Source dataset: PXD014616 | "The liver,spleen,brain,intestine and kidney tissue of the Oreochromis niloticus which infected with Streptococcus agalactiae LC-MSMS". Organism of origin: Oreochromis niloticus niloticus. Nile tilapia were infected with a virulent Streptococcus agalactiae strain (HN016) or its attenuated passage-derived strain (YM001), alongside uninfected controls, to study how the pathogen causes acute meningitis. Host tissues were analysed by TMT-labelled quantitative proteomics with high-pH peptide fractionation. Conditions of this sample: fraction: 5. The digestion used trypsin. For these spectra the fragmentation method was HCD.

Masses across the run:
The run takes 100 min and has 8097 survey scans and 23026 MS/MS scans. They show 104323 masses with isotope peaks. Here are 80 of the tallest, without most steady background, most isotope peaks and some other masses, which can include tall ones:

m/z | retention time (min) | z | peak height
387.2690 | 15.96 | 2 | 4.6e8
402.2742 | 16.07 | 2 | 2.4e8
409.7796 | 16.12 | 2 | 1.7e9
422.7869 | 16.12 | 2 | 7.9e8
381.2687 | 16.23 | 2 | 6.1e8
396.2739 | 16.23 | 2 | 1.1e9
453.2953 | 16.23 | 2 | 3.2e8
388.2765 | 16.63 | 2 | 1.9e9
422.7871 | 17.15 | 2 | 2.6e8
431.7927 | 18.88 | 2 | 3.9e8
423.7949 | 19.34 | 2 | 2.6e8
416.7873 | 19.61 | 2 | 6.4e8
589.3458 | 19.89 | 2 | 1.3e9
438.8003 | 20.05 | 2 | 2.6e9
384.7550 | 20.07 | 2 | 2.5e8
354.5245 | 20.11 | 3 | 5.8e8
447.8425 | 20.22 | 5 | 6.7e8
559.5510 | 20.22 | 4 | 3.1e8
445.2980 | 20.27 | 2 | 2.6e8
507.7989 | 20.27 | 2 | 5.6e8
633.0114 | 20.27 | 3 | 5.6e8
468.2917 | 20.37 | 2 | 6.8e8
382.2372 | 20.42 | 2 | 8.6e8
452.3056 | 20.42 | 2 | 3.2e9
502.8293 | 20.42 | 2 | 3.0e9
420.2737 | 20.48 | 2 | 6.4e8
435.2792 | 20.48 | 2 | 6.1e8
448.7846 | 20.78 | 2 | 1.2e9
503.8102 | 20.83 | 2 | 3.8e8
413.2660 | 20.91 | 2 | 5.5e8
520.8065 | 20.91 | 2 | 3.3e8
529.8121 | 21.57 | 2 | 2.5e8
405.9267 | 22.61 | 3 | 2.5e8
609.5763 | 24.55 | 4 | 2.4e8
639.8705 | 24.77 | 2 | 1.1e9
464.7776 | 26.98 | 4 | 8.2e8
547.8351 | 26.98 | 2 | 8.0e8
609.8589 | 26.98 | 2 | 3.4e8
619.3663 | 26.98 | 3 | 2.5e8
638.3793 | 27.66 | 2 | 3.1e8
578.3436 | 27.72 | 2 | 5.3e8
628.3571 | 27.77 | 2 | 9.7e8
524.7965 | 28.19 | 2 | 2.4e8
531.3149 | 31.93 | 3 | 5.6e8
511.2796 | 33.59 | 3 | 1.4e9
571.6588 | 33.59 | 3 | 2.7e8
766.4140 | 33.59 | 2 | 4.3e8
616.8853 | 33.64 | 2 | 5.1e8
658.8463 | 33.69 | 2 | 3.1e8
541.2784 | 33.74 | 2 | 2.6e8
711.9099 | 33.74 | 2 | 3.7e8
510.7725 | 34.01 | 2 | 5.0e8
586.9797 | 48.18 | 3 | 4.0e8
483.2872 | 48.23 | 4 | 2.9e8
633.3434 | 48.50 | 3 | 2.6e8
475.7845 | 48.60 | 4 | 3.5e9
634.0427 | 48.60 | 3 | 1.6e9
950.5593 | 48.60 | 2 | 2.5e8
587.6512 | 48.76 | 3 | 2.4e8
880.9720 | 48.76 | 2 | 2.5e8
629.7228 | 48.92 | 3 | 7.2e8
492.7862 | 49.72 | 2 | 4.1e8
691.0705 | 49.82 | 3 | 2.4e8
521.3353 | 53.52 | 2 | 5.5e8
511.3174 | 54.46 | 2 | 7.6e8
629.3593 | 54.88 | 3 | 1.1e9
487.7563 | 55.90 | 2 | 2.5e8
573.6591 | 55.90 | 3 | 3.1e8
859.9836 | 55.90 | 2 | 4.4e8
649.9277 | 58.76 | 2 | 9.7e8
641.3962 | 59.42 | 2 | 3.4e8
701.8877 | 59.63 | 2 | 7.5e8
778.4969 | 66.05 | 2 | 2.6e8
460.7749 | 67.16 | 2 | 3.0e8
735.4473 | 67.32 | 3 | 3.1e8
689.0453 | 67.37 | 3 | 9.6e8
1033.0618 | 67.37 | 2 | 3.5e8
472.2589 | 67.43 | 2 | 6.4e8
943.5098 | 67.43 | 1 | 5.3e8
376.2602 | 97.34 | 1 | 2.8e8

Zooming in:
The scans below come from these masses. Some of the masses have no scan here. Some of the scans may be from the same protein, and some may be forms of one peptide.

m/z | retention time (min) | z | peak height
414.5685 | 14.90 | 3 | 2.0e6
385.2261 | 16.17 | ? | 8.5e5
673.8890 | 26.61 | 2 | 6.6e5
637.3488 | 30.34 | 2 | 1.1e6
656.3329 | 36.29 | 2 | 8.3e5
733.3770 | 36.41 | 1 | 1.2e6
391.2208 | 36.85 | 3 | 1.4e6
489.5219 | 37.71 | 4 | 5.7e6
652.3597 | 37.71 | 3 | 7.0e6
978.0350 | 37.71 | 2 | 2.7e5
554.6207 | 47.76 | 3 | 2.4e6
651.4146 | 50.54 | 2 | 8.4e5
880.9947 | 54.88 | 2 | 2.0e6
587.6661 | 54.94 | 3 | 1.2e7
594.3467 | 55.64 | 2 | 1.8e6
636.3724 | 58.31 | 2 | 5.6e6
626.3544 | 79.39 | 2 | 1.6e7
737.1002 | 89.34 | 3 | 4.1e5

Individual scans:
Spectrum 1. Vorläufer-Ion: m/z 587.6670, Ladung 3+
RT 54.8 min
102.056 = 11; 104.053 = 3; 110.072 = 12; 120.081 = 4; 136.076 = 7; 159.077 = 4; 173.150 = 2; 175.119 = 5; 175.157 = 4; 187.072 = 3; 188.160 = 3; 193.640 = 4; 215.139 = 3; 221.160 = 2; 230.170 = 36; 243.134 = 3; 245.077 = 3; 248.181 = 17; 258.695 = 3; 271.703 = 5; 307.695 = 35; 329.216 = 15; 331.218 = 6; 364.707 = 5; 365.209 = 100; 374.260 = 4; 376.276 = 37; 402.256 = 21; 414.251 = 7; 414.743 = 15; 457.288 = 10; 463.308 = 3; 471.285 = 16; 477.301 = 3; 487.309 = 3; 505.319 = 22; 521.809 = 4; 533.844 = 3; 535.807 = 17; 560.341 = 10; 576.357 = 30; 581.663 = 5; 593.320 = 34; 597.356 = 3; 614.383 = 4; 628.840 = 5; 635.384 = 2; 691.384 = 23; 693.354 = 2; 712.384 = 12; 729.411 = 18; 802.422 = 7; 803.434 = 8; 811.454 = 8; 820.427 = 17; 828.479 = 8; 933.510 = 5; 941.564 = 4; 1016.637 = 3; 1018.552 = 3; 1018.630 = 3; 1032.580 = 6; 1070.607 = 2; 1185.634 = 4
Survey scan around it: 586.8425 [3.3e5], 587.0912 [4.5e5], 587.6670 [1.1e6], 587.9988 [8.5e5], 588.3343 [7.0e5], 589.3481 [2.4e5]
Fragment assignments: {"y1 +K(+229.16)": 376.276, "y2 +E": 505.319, "y3 +A": 576.357, "y4 +D": 691.384, "y5 +E": 820.427, "y6 +L": 933.510, "y7 +V": 1032.580, "b1^2+ +(+229.16)-R": 193.640, "b3 +LD": 614.383, "b3^2+": 307.695, "b4 +D": 729.411, "b4^2+": 365.209, "b5 +V": 828.479, "b5^2+": 414.743, "b6 +L": 941.564, "b6^2+": 471.285, "b7 +E": 1070.607, "b7^2+": 535.807, "b8 +D": 1185.634, "b8^2+": 593.320, "b9^2+ +A": 628.840, "b10^2+ +E": 693.354, "y2-H2O": 487.309, "y5-H2O": 802.422, "b3-NH3": 597.356, "b4-NH3": 712.384, "b5-NH3": 811.454, "precursor-H2O^3+": 581.663, "int(DA-CO)": 159.077, "int(DA)": 187.072, "int(LE-CO)": 215.139, "int(LE)": 243.134, "int(ED)": 245.077, "Imm-E": 102.056, "tag ion": 230.170}
First choice: (+229.16)-RLDDVLEDAEK(+229.16) (high)
Source protein: 26S proteasome non-ATPase regulatory subunit 6 (PSMD6, A0A669EYE3)

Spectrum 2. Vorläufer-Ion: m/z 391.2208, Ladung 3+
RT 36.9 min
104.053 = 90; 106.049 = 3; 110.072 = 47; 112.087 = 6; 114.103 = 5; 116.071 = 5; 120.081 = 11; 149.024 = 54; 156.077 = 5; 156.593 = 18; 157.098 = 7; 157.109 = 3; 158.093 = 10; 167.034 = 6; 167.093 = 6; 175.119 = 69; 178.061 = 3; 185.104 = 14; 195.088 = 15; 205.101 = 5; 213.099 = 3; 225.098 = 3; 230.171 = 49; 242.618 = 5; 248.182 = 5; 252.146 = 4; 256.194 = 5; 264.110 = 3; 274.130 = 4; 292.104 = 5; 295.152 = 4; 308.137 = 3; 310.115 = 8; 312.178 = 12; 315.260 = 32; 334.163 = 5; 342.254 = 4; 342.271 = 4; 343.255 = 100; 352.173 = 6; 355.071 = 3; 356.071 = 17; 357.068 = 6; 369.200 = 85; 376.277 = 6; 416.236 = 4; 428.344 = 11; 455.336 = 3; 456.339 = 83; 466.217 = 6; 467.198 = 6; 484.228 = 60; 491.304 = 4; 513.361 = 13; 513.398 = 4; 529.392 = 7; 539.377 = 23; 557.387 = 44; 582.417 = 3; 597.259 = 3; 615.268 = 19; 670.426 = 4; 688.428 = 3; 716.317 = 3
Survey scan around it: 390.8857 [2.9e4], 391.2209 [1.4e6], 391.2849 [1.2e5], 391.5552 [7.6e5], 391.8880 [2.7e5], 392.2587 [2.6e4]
Fragment assignments: {"y1 +R": 175.119, "y2 +H": 312.178, "y2^2+": 156.593, "y3 +G": 369.200, "y3^2+": 185.104, "y4 +D": 484.228, "y4^2+": 242.618, "y5 +M": 615.268, "y5^2+": 308.137, "y6 +T": 716.317, "b1 +(+229.16)-L": 343.255, "b2 +L": 456.339, "b3 +T": 557.387, "b4 +M": 688.428, "y1-H2O": 157.109, "y1-NH3": 158.093, "y2-NH3": 295.152, "y3-NH3": 352.173, "y4-H2O": 466.217, "y4-NH3": 467.198, "y5-H2O": 597.259, "b3-H2O": 539.377, "a1": 315.260, "a2": 428.344, "a3": 529.392, "int(GH-CO)": 167.093, "int(GH)": 195.088, "int(DGH)": 310.115, "Imm-M": 104.053, "Imm-H": 110.072, "Imm-R-NH3": 112.087, "tag ion": 230.171}
First choice: (+229.16)-LLTMDGHR (high)
Source protein: 26S proteasome non-ATPase regulatory subunit 6 (PSMD6, A0A669EYE3)

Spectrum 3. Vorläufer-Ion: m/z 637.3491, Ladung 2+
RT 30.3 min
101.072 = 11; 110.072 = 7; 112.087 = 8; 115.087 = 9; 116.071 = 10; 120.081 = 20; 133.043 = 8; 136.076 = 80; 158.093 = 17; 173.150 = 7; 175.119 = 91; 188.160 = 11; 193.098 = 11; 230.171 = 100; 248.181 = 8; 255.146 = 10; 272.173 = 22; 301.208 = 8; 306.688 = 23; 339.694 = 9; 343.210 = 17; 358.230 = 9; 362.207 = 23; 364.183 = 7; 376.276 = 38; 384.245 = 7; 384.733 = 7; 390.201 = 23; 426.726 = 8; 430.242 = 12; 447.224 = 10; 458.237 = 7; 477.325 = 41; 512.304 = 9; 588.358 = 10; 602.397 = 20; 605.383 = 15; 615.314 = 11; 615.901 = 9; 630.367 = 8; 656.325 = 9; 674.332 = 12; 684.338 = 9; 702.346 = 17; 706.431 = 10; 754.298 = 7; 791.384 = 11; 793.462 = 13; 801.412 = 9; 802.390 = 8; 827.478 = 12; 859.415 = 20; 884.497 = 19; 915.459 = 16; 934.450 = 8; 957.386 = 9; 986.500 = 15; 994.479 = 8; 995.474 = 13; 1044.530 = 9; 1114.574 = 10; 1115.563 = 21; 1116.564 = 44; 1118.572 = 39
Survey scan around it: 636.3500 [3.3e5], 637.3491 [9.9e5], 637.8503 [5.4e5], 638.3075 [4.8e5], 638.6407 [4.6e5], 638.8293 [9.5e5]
Fragment assignments: {"y1 +R": 175.119, "y8": 827.478, "y9 +G": 884.497, "b1 +(+229.16)-C(+57.02)": 390.201, "b2 +G": 447.224, "b4 +PA": 615.314, "b5 +S": 702.346, "b6 +V": 801.412, "b7 +N": 915.459, "b8 +A": 986.500, "y1-NH3": 158.093, "b5-H2O": 684.338, "a1": 362.207, "Imm-R-NH3": 112.087, "Imm-C(cam)": 133.043, "tag ion": 230.171}
First choice: (+229.16)-C(+57.02)GPASVNAIR (high)
Source protein: Protein-glutamine gamma-glutamyltransferase K (TGM1, A0A669CDL6)

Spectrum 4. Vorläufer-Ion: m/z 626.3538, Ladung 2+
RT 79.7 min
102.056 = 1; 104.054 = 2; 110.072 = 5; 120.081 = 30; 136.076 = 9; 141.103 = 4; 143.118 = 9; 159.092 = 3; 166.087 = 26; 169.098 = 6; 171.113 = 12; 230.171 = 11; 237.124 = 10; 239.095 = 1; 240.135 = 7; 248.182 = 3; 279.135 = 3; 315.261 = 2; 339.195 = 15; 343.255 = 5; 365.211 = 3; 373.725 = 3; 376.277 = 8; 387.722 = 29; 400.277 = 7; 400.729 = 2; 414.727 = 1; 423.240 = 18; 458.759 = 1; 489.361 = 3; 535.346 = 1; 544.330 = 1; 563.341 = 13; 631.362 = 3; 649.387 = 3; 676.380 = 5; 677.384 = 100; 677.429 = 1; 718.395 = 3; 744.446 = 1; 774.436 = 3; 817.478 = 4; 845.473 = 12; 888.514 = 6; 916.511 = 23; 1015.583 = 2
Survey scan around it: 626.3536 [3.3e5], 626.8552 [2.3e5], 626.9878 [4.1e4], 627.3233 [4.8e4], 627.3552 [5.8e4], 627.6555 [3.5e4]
Fragment assignments: no assignments
First choice: unidentified

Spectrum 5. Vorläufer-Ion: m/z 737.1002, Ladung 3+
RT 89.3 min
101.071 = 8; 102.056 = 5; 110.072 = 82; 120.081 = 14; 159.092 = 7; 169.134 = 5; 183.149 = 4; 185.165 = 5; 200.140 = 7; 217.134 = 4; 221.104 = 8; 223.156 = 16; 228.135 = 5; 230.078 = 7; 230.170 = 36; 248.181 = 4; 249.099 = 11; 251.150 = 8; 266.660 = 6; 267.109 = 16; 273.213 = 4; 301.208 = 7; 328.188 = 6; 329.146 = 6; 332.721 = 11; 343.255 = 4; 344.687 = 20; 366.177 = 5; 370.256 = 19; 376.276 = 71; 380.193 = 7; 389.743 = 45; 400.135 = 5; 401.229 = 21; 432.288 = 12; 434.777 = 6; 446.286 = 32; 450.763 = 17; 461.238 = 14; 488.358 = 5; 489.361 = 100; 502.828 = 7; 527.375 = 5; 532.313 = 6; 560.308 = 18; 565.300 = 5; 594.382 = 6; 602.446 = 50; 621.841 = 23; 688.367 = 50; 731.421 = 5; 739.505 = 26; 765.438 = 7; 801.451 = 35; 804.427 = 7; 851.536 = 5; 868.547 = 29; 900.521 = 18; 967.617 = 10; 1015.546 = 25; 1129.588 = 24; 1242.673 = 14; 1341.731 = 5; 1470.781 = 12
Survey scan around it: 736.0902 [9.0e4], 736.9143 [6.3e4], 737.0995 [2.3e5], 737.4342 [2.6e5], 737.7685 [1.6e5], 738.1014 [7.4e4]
Fragment assignments: {"y1 +K(+229.16)": 376.276, "y2 +L": 489.361, "y3 +I": 602.446, "y4 +H": 739.505, "y4^2+": 370.256, "y5 +E": 868.547, "y5^2+": 434.777, "y6 +V": 967.617, "b1 +(+229.16)-A": 301.208, "b2 +C(+57.02)": 461.238, "b3 +V": 560.308, "b4 +Q": 688.367, "b5 +L": 801.451, "b6 +V": 900.521, "b7 +D": 1015.546, "b8 +N": 1129.588, "b9 +L": 1242.673, "b10 +V": 1341.731, "b11 +E": 1470.781, "b12^2+ +H": 804.427, "a1": 273.213, "a3": 532.313, "precursor-NH3^3+": 731.421, "int(VQ-CO)": 200.140, "int(HI-CO)": 223.156, "int(VQ)": 228.135, "int(DN)": 230.078, "int(EH-H2O)": 249.099, "int(HI)": 251.150, "int(EH)": 267.109, "int(LVD)": 328.188, "int(VDN)": 329.146, "int(VEH)": 366.177, "int(EHI)": 380.193, "Imm-Q": 101.071, "Imm-E": 102.056, "Imm-H": 110.072, "tag ion": 230.170}
First choice: (+229.16)-AC(+57.02)VQLVDNLVEHILK(+229.16) (high)
Source protein: Nipped-B protein (NIPBL, I3K968)

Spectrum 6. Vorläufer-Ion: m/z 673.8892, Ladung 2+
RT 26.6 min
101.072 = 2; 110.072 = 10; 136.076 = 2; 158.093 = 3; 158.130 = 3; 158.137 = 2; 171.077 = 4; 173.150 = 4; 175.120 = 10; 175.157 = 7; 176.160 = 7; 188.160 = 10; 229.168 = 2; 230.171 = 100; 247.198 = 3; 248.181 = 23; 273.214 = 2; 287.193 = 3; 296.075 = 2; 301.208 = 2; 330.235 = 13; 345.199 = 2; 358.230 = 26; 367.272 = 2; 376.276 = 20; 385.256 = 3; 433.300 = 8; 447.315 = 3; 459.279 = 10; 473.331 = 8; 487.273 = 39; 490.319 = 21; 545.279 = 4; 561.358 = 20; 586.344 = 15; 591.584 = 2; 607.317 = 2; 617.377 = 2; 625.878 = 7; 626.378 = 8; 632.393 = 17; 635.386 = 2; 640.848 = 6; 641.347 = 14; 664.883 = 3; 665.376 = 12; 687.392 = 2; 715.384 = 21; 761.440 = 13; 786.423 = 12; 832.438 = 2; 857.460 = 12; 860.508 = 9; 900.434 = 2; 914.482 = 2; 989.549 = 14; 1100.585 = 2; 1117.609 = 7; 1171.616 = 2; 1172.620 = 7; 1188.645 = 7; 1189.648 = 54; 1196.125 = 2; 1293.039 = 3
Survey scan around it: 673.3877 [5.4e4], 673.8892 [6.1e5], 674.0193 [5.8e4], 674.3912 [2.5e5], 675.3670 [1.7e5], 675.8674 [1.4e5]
Fragment assignments: {"y1 +K(+229.16)": 376.276, "y2 +G": 433.300, "y3 +G": 490.319, "y4 +A": 561.358, "y5 +A": 632.393, "y6 +E": 761.440, "y7 +V": 860.508, "y8 +E": 989.549, "b1 +(+229.16)-Q": 358.230, "b2 +E": 487.273, "b3 +V": 586.344, "b4 +E": 715.384, "b5 +A": 786.423, "b6 +A": 857.460, "b7 +G": 914.482, "a1": 330.235, "a2": 459.279, "a4": 687.392, "precursor-H2O^2+": 664.883, "precursor-NH3^2+": 665.376, "Imm-Q": 101.072, "tag ion": 230.171}
First choice: (+229.16)-QEVEAAGGK(+229.16) (high)
Source protein: Hydroxysteroid dehydrogenase-like protein 2 (HSDL2, I3K3U0)

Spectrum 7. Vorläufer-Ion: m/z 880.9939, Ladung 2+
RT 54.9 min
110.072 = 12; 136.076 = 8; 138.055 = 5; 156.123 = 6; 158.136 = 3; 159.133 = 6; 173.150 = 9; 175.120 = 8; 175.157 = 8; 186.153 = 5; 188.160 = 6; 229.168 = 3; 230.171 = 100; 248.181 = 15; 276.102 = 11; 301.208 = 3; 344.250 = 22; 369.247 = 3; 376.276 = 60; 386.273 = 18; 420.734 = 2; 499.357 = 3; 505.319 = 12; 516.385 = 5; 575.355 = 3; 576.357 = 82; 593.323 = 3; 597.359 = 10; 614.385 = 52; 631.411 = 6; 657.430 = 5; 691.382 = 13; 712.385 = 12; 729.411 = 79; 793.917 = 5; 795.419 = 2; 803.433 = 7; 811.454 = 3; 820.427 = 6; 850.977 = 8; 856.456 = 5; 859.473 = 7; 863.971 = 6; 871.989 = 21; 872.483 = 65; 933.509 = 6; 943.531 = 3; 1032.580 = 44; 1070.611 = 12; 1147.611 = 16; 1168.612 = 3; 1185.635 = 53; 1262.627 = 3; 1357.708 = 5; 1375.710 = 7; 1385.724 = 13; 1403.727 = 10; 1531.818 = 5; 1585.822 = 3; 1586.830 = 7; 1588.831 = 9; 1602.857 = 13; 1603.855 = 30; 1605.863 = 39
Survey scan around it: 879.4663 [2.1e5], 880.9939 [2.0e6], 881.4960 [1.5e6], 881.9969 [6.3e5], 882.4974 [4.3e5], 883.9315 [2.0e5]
The same neutral mass as scan 1, at another charge and at about the same time. The peaks in common include that scan's b8^2+, y1, y2, y3, y4, y5, y6 and y7.
Fragment assignments: {"y1 +K(+229.16)": 376.276, "y2 +E": 505.319, "y3 +A": 576.357, "y4 +D": 691.382, "y5 +E": 820.427, "y6 +L": 933.509, "y7 +V": 1032.580, "y8 +D": 1147.611, "y9 +D": 1262.627, "y10 +L": 1375.710, "b1 +(+229.16)-R": 386.273, "b2 +L": 499.357, "b3 +D": 614.385, "b4 +D": 729.411, "b7 +VLE": 1070.611, "b8 +D": 1185.635, "b8^2+": 593.323, "b10 +AE": 1385.724, "y10-H2O": 1357.708, "b3-NH3": 597.359, "b4-NH3": 712.385, "b5-NH3": 811.454, "b8-NH3": 1168.612, "precursor-H2O^2+": 871.989, "precursor-NH3^2+": 872.483, "tag ion": 230.171}
First choice: (+229.16)-RLDDVLEDAEK(+229.16) (high)
Source protein: 26S proteasome non-ATPase regulatory subunit 6 (PSMD6, A0A669EYE3)

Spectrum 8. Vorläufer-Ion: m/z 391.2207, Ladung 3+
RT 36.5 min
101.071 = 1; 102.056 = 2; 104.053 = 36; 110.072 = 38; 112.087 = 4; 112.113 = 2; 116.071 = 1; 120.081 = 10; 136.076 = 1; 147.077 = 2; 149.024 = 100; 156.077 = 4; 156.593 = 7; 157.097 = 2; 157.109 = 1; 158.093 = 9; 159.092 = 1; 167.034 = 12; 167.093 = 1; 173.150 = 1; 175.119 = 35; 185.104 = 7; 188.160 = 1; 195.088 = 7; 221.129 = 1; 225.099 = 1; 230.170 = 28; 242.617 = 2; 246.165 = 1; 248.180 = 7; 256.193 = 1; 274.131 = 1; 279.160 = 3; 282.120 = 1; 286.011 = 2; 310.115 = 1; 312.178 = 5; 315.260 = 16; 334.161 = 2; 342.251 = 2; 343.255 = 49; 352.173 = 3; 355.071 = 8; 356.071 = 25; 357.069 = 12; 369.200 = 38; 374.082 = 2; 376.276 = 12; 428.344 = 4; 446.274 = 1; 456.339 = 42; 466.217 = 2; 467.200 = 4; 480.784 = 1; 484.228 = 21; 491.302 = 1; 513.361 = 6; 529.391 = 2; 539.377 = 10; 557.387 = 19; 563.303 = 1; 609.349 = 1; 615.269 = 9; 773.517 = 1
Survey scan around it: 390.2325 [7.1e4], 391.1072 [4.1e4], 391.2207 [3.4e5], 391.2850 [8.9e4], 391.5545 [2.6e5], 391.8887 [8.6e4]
Same precursor as scan 2 and at about the same time. Shared peaks include scan 2's y1, y2, y2^2+, y3, y3^2+, y4, y4^2+ and y5.
Fragment assignments: {"y1 +R": 175.119, "y2 +H": 312.178, "y2^2+": 156.593, "y3 +G": 369.200, "y3^2+": 185.104, "y4 +D": 484.228, "y4^2+": 242.617, "y5 +M": 615.269, "b1 +(+229.16)-L": 343.255, "b2 +L": 456.339, "b3 +T": 557.387, "y1-H2O": 157.109, "y1-NH3": 158.093, "y3-NH3": 352.173, "y4-H2O": 466.217, "y4-NH3": 467.200, "b3-H2O": 539.377, "a1": 315.260, "a2": 428.344, "a3": 529.391, "int(GH-CO)": 167.093, "int(GH)": 195.088, "int(DGH)": 310.115, "Imm-M": 104.053, "Imm-H": 110.072, "Imm-R-NH3": 112.087, "tag ion": 230.170}
First choice: (+229.16)-LLTMDGHR (high)
Source protein: 26S proteasome non-ATPase regulatory subunit 6 (PSMD6, A0A669EYE3)

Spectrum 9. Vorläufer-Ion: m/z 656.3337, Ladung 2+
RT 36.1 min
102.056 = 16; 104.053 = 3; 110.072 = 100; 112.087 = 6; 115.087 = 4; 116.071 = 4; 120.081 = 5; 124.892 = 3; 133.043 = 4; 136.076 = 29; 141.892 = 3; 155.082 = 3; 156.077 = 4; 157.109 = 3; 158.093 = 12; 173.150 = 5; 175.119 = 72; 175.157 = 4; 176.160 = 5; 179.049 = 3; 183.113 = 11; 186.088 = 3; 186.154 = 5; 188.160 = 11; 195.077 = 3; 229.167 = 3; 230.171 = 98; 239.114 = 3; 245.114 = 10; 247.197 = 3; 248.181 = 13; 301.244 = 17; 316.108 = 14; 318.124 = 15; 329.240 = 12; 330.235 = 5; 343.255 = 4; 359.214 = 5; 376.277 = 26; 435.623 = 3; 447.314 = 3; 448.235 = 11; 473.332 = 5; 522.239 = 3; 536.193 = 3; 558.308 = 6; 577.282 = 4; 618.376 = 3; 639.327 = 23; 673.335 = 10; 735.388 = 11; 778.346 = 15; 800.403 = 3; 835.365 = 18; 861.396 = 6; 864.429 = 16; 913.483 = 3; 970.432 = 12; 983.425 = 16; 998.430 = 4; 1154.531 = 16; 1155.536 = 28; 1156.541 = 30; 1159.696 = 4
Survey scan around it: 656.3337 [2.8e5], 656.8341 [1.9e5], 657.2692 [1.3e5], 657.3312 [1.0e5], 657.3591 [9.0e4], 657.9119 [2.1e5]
Fragment assignments: {"y1 +R": 175.119, "y3 +IC(+57.02)": 448.235, "y4 +E": 577.282, "y7 +YNE": 983.425, "b1 +(+229.16)-V": 329.240, "b4 +YNE": 735.388, "b5 +E": 864.429, "y1-H2O": 157.109, "y1-NH3": 158.093, "y2-NH3": 318.124, "a1": 301.244, "Imm-E": 102.056, "Imm-R-NH3": 112.087, "Imm-C(cam)": 133.043, "Imm-Y": 136.076, "tag ion": 230.171}
First choice: (+229.16)-VYNEEIC(+57.02)R (very low)
Source protein: Death domain-associated protein 6 (daxx, A0A669BNI3), if the peptide is right

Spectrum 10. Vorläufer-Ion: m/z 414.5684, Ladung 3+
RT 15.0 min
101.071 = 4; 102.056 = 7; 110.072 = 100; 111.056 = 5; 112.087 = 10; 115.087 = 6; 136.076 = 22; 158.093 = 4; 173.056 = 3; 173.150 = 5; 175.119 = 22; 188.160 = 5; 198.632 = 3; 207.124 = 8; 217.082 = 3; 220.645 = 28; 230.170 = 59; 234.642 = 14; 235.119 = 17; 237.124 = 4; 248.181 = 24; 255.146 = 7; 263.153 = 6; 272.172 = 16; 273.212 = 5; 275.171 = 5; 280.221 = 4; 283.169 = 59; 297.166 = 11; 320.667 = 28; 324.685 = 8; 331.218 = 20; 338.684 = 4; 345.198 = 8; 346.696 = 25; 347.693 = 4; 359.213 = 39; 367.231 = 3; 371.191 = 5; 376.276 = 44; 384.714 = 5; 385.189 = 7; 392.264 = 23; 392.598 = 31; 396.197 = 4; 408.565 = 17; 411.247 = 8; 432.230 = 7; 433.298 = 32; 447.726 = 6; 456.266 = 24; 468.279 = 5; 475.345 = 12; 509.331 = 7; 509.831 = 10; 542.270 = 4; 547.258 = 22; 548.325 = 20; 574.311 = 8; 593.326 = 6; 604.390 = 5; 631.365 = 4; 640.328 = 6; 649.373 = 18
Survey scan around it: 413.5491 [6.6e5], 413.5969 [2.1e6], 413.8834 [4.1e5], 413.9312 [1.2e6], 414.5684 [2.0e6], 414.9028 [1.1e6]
Fragment assignments: {"y1 +K(+229.16)": 376.276, "y2 +G": 433.298, "y3 +D": 548.325, "y4 +T": 649.373, "b1 +(+229.16)-E": 359.213, "b2 +P": 456.266, "b3 +H": 593.326, "b3^2+": 297.166, "b4^2+ +T": 347.693, "y4-H2O": 631.365, "y5-H2O^2+": 384.714, "b4-H2O^2+": 338.684, "b5-H2O^2+": 396.197, "a1": 331.218, "precursor-H2O^3+": 408.565, "Imm-E": 102.056, "Imm-H": 110.072, "tag ion": 230.170}
First choice: (+229.16)-EPHTDGK(+229.16) (high)
Source protein: Myelin basic protein (mbp, A0A669BPL2)

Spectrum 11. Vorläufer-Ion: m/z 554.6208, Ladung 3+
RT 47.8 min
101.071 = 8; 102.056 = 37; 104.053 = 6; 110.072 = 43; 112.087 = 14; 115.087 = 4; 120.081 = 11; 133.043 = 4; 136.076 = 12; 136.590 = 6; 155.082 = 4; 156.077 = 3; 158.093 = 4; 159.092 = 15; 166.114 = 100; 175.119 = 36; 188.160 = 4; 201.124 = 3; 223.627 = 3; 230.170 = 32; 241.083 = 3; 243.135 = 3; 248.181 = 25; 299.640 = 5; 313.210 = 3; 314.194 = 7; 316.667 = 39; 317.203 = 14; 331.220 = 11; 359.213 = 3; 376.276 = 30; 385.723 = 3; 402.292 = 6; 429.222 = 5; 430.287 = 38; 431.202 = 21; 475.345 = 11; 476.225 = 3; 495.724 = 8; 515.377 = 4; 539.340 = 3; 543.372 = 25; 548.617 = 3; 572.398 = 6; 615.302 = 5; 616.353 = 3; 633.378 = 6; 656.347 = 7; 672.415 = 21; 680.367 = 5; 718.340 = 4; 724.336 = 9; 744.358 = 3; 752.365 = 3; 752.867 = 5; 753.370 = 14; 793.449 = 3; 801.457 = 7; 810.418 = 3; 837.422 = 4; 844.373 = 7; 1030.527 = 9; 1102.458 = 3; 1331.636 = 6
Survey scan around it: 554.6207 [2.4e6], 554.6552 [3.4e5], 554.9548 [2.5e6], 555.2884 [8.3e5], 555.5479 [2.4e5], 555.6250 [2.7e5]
Fragment assignments: {"y1 +R": 175.119, "y2 +R": 331.220, "y2^2+": 166.114, "y3^2+ +D": 223.627, "y4^2+ +W": 316.667, "y7^2+ +GGD": 431.202, "y8^2+ +E": 495.724, "b1 +(+229.16)-S": 317.203, "b2 +L": 430.287, "b3 +I": 543.372, "b4 +E": 672.415, "b5 +E": 801.457, "b8 +GGD": 1030.527, "b10 +WD": 1331.636, "y1-NH3": 158.093, "y2-H2O": 313.210, "y2-NH3": 314.194, "y3-NH3": 429.222, "y4-NH3": 615.302, "y7-NH3": 844.373, "y9-NH3": 1102.458, "a2": 402.292, "a3": 515.377, "precursor-H2O^3+": 548.617, "int(IE)": 243.135, "Imm-E": 102.056, "Imm-R-NH3": 112.087, "Imm-W": 159.092, "tag ion": 230.170}
First choice: (+229.16)-SLIEEGGDWDRR (high)
Source protein: 26S proteasome non-ATPase regulatory subunit 6 (PSMD6, A0A669EYE3)

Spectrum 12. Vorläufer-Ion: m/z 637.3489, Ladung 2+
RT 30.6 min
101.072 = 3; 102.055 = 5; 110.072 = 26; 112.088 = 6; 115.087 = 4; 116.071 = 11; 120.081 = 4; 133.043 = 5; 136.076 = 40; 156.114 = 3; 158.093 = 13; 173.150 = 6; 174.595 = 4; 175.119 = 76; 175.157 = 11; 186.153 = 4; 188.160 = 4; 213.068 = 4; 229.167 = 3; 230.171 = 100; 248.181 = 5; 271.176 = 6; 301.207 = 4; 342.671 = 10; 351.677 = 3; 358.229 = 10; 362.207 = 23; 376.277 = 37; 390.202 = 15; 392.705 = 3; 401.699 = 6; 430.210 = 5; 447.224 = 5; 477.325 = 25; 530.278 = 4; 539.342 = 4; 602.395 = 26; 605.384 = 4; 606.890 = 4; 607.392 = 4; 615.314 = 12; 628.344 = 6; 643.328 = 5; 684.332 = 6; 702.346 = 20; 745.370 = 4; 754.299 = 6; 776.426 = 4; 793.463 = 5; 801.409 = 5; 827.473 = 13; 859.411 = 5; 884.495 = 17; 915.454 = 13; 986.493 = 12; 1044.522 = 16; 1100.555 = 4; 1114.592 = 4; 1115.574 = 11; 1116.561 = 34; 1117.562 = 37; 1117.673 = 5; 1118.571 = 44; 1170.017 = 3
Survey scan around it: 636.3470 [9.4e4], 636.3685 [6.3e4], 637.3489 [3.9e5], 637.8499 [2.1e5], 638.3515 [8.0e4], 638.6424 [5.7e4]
The same precursor as scan 3 and at about the same time. The peaks in common include that scan's b4, b5, b6, b7, b8, y1, y8 and y9.
Fragment assignments: {"y1 +R": 175.119, "y8": 827.473, "y9 +G": 884.495, "b1 +(+229.16)-C(+57.02)": 390.202, "b2 +G": 447.224, "b4 +PA": 615.314, "b5 +S": 702.346, "b6 +V": 801.409, "b7 +N": 915.454, "b8 +A": 986.493, "y1-NH3": 158.093, "y2-NH3": 271.176, "b5-H2O": 684.332, "a1": 362.207, "precursor-H2O^2+": 628.344, "Imm-R-NH3": 112.088, "Imm-C(cam)": 133.043, "tag ion": 230.171}
First choice: (+229.16)-C(+57.02)GPASVNAIR (high)
Source protein: Protein-glutamine gamma-glutamyltransferase K (TGM1, A0A669CDL6)

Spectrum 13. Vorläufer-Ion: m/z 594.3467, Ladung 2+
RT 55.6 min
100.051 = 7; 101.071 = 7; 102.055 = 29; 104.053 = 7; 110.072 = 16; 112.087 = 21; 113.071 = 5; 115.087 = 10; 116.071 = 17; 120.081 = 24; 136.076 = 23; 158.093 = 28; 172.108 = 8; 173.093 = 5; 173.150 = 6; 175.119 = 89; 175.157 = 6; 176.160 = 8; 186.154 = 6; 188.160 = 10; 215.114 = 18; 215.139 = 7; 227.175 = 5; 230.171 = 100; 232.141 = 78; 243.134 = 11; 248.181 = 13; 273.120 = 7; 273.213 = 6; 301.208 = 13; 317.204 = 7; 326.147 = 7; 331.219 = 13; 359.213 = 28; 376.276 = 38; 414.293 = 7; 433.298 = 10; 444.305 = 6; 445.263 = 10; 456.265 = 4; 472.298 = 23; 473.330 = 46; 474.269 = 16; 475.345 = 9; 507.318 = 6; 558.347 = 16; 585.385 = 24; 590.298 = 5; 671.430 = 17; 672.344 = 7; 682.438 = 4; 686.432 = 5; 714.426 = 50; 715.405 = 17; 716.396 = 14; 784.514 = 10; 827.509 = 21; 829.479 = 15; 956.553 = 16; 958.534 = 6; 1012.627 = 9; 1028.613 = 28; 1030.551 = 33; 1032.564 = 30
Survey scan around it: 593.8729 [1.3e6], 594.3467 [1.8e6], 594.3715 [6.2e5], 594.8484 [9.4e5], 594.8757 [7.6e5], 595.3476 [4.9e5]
Fragment assignments: {"y1 +R": 175.119, "y2 +G": 232.141, "y4 +LE": 474.269, "y6 +LE": 716.396, "y7 +L": 829.479, "b1 +(+229.16)-E": 359.213, "b2 +L": 472.298, "b3 +L": 585.385, "b4 +E": 714.426, "b5 +L": 827.509, "b6 +E": 956.553, "y1-NH3": 158.093, "y2-NH3": 215.114, "a1": 331.219, "a2": 444.305, "a4": 686.432, "Imm-E": 102.055, "Imm-R-NH3": 112.087, "tag ion": 230.171}
First choice: (+229.16)-ELLELEGR (high)
Source protein: Syntaxin 11a (STX11, I3KY44)
Probable second peptide in the scan: (+229.16)-SQLIILDR, 2+, precursor 593.87. Ions: b2 445.263, b3 558.347, b4 671.430, b5 784.514, b7 1012.627

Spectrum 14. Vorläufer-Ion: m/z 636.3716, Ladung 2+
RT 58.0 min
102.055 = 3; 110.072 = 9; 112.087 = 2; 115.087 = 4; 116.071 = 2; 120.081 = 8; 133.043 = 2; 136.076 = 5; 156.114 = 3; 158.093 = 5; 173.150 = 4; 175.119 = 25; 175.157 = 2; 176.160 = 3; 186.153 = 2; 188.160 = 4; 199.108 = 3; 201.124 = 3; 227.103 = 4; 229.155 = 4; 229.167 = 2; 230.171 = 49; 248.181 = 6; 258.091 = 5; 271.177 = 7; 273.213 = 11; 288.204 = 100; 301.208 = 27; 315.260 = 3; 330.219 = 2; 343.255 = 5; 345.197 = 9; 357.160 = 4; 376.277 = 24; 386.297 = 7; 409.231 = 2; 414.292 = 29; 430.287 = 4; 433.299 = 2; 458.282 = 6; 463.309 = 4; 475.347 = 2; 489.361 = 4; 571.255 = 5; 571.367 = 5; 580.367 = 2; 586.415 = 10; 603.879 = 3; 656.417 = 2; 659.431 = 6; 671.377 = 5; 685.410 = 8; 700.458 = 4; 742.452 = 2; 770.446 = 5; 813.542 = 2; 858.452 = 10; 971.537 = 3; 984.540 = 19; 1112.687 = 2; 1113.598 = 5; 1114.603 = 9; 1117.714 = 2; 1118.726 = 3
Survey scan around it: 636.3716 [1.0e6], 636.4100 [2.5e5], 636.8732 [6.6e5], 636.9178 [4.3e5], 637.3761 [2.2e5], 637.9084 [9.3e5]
Fragment assignments: {"y1 +R": 175.119, "y2 +I": 288.204, "y7": 858.452, "y8 +L": 971.537, "b1 +(+229.16)-A": 301.208, "b2 +L": 414.292, "b4 +PC(+57.02)": 671.377, "b5 +V": 770.446, "b7 +VD": 984.540, "y1-NH3": 158.093, "y2-NH3": 271.177, "a1": 273.213, "a2": 386.297, "a5": 742.452, "int(PC(+57.02))": 258.091, "int(PC(+57.02)V)": 357.160, "int(PC(+57.02)VVD)": 571.255, "Imm-R-NH3": 112.087, "Imm-C(cam)": 133.043, "tag ion": 230.171}
First choice: (+229.16)-ALPC(+57.02)VVDIR (high)
Source protein: Hydroxysteroid dehydrogenase-like protein 2 (HSDL2, I3K3U0)
Probable second peptide in the scan: (+229.16)-DLLNPIK(+229.16), 2+, precursor 635.91. Ions: y1 376.277, b2 458.282, y2 489.361, b3 571.367, y3 586.415, b4 685.410, y4 700.458, y5 813.542

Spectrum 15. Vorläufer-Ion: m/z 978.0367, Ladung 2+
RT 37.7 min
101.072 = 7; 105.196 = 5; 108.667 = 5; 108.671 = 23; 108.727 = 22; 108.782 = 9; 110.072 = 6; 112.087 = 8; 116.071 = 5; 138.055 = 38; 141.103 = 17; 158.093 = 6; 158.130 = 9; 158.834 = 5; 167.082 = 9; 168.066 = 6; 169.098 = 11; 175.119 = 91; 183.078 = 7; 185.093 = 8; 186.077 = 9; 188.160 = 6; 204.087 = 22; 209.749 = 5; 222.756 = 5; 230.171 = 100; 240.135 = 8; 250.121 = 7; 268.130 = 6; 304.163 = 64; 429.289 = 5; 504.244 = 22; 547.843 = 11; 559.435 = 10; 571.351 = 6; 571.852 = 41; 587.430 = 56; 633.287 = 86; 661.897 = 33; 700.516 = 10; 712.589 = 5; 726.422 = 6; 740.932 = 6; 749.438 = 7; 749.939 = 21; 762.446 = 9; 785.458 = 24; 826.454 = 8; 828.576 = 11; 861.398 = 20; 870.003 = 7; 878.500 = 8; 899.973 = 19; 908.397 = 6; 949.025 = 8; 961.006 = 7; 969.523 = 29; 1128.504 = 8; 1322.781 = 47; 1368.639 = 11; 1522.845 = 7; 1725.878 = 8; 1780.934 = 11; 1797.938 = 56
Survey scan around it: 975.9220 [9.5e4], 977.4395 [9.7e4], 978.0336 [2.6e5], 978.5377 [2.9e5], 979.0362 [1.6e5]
Fragment assignments: {"y1 +R": 175.119, "y2 +E": 304.163, "y4 +AE": 504.244, "y5 +E": 633.287, "y7 +LD": 861.398, "y11": 1368.639, "b1 +(+229.16)-K(+229.16)": 587.430, "b2 +L": 700.516, "b3 +Q": 828.576, "b7": 1322.781, "b7^2+": 661.897, "b8^2+ +E": 726.422, "b9 +A": 1522.845, "b10^2+ +E": 826.454, "b11 +E": 1780.934, "y1-NH3": 158.093, "a1": 559.435, "precursor-NH3^2+": 969.523, "Imm-Q": 101.072, "Imm-H": 110.072, "Imm-R-NH3": 112.087, "tag ion": 230.171}
First choice: (+229.16)-K(+229.16)LQHELDEAEER (high)
Source protein: Myosin heavy chain 6 (MYH6, A0A669BSH4)

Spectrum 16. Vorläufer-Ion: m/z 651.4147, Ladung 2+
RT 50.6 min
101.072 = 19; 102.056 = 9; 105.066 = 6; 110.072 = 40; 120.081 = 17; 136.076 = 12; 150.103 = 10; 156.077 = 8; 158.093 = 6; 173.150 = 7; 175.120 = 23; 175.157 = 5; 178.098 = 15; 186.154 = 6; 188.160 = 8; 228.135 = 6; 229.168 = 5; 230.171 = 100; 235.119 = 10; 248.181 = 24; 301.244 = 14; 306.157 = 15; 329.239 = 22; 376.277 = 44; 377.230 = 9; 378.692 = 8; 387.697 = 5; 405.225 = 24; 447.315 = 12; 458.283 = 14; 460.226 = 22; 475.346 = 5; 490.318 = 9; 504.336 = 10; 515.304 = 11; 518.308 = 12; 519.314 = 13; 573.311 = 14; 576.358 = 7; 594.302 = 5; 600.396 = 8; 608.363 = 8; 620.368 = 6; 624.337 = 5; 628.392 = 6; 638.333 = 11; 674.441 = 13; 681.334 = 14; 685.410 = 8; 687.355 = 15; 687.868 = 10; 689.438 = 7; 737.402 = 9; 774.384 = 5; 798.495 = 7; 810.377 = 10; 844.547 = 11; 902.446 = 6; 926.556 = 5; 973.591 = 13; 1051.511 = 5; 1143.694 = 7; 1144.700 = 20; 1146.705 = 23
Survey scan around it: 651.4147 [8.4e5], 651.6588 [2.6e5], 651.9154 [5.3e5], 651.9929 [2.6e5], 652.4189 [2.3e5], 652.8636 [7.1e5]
Fragment assignments: {"y1 +K(+229.16)": 376.277, "y2 +Q": 504.336, "y4 +GL": 674.441, "y6 +GL": 844.547, "y7 +E": 973.591, "b1 +(+229.16)-V": 329.239, "b2 +E": 458.283, "b3 +G": 515.304, "b4 +L": 628.392, "b5 +G": 685.410, "b6 +L": 798.495, "b7 +Q": 926.556, "y3-NH3": 600.396, "a1": 301.244, "int(GLG)": 228.135, "Imm-Q": 101.072, "Imm-E": 102.056, "tag ion": 230.171}
First choice: (+229.16)-VEGLGLQK(+229.16) (high)
Source protein: Protein-glutamine gamma-glutamyltransferase K (TGM1, A0A669CDL6)

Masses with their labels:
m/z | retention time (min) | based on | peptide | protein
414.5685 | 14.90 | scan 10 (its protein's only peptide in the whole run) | (+229.16)-EPHTDGK(+229.16) | mbp (rests on one peptide)
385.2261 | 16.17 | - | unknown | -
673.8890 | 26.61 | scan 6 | (+229.16)-QEVEAAGGK(+229.16) | HSDL2
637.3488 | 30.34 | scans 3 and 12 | (+229.16)-C(+57.02)GPASVNAIR | TGM1
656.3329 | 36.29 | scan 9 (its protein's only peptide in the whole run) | (+229.16)-VYNEEIC(+57.02)R (only a guess) | daxx, if the peptide is right (rests on one peptide)
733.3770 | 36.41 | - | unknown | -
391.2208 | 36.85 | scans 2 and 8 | (+229.16)-LLTMDGHR | PSMD6
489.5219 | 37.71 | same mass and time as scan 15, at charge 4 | (+229.16)-K(+229.16)LQHELDEAEER | MYH6
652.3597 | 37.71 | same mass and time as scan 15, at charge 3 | (+229.16)-K(+229.16)LQHELDEAEER | MYH6
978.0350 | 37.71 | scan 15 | (+229.16)-K(+229.16)LQHELDEAEER | MYH6
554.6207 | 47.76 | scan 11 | (+229.16)-SLIEEGGDWDRR | PSMD6
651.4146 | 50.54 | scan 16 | (+229.16)-VEGLGLQK(+229.16) | TGM1
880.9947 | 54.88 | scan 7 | (+229.16)-RLDDVLEDAEK(+229.16) | PSMD6
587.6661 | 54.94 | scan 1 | (+229.16)-RLDDVLEDAEK(+229.16) | PSMD6
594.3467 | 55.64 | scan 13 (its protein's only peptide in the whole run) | (+229.16)-ELLELEGR | STX11 (rests on one peptide)
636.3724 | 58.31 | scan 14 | (+229.16)-ALPC(+57.02)VVDIR | HSDL2
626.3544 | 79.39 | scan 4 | unknown | -
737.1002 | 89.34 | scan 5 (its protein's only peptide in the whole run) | (+229.16)-AC(+57.02)VQLVDNLVEHILK(+229.16) | NIPBL (rests on one peptide)

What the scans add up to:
- Scans 1, 2, 7, 8 and 11: 3 peptides of 26S proteasome non-ATPase regulatory subunit 6 (PSMD6, A0A669EYE3). These scans cover residues 43-50, 101-111 and 184-195 of its 407 residues.
- Scans 3, 12 and 16: 2 peptides of Protein-glutamine gamma-glutamyltransferase K (TGM1, A0A669CDL6). These scans cover residues 467-476 and 727-734 of its 803 residues.
- Scans 6 and 14: 2 peptides of Hydroxysteroid dehydrogenase-like protein 2 (HSDL2, I3K3U0). These scans cover residues 59-76 of its 419 residues.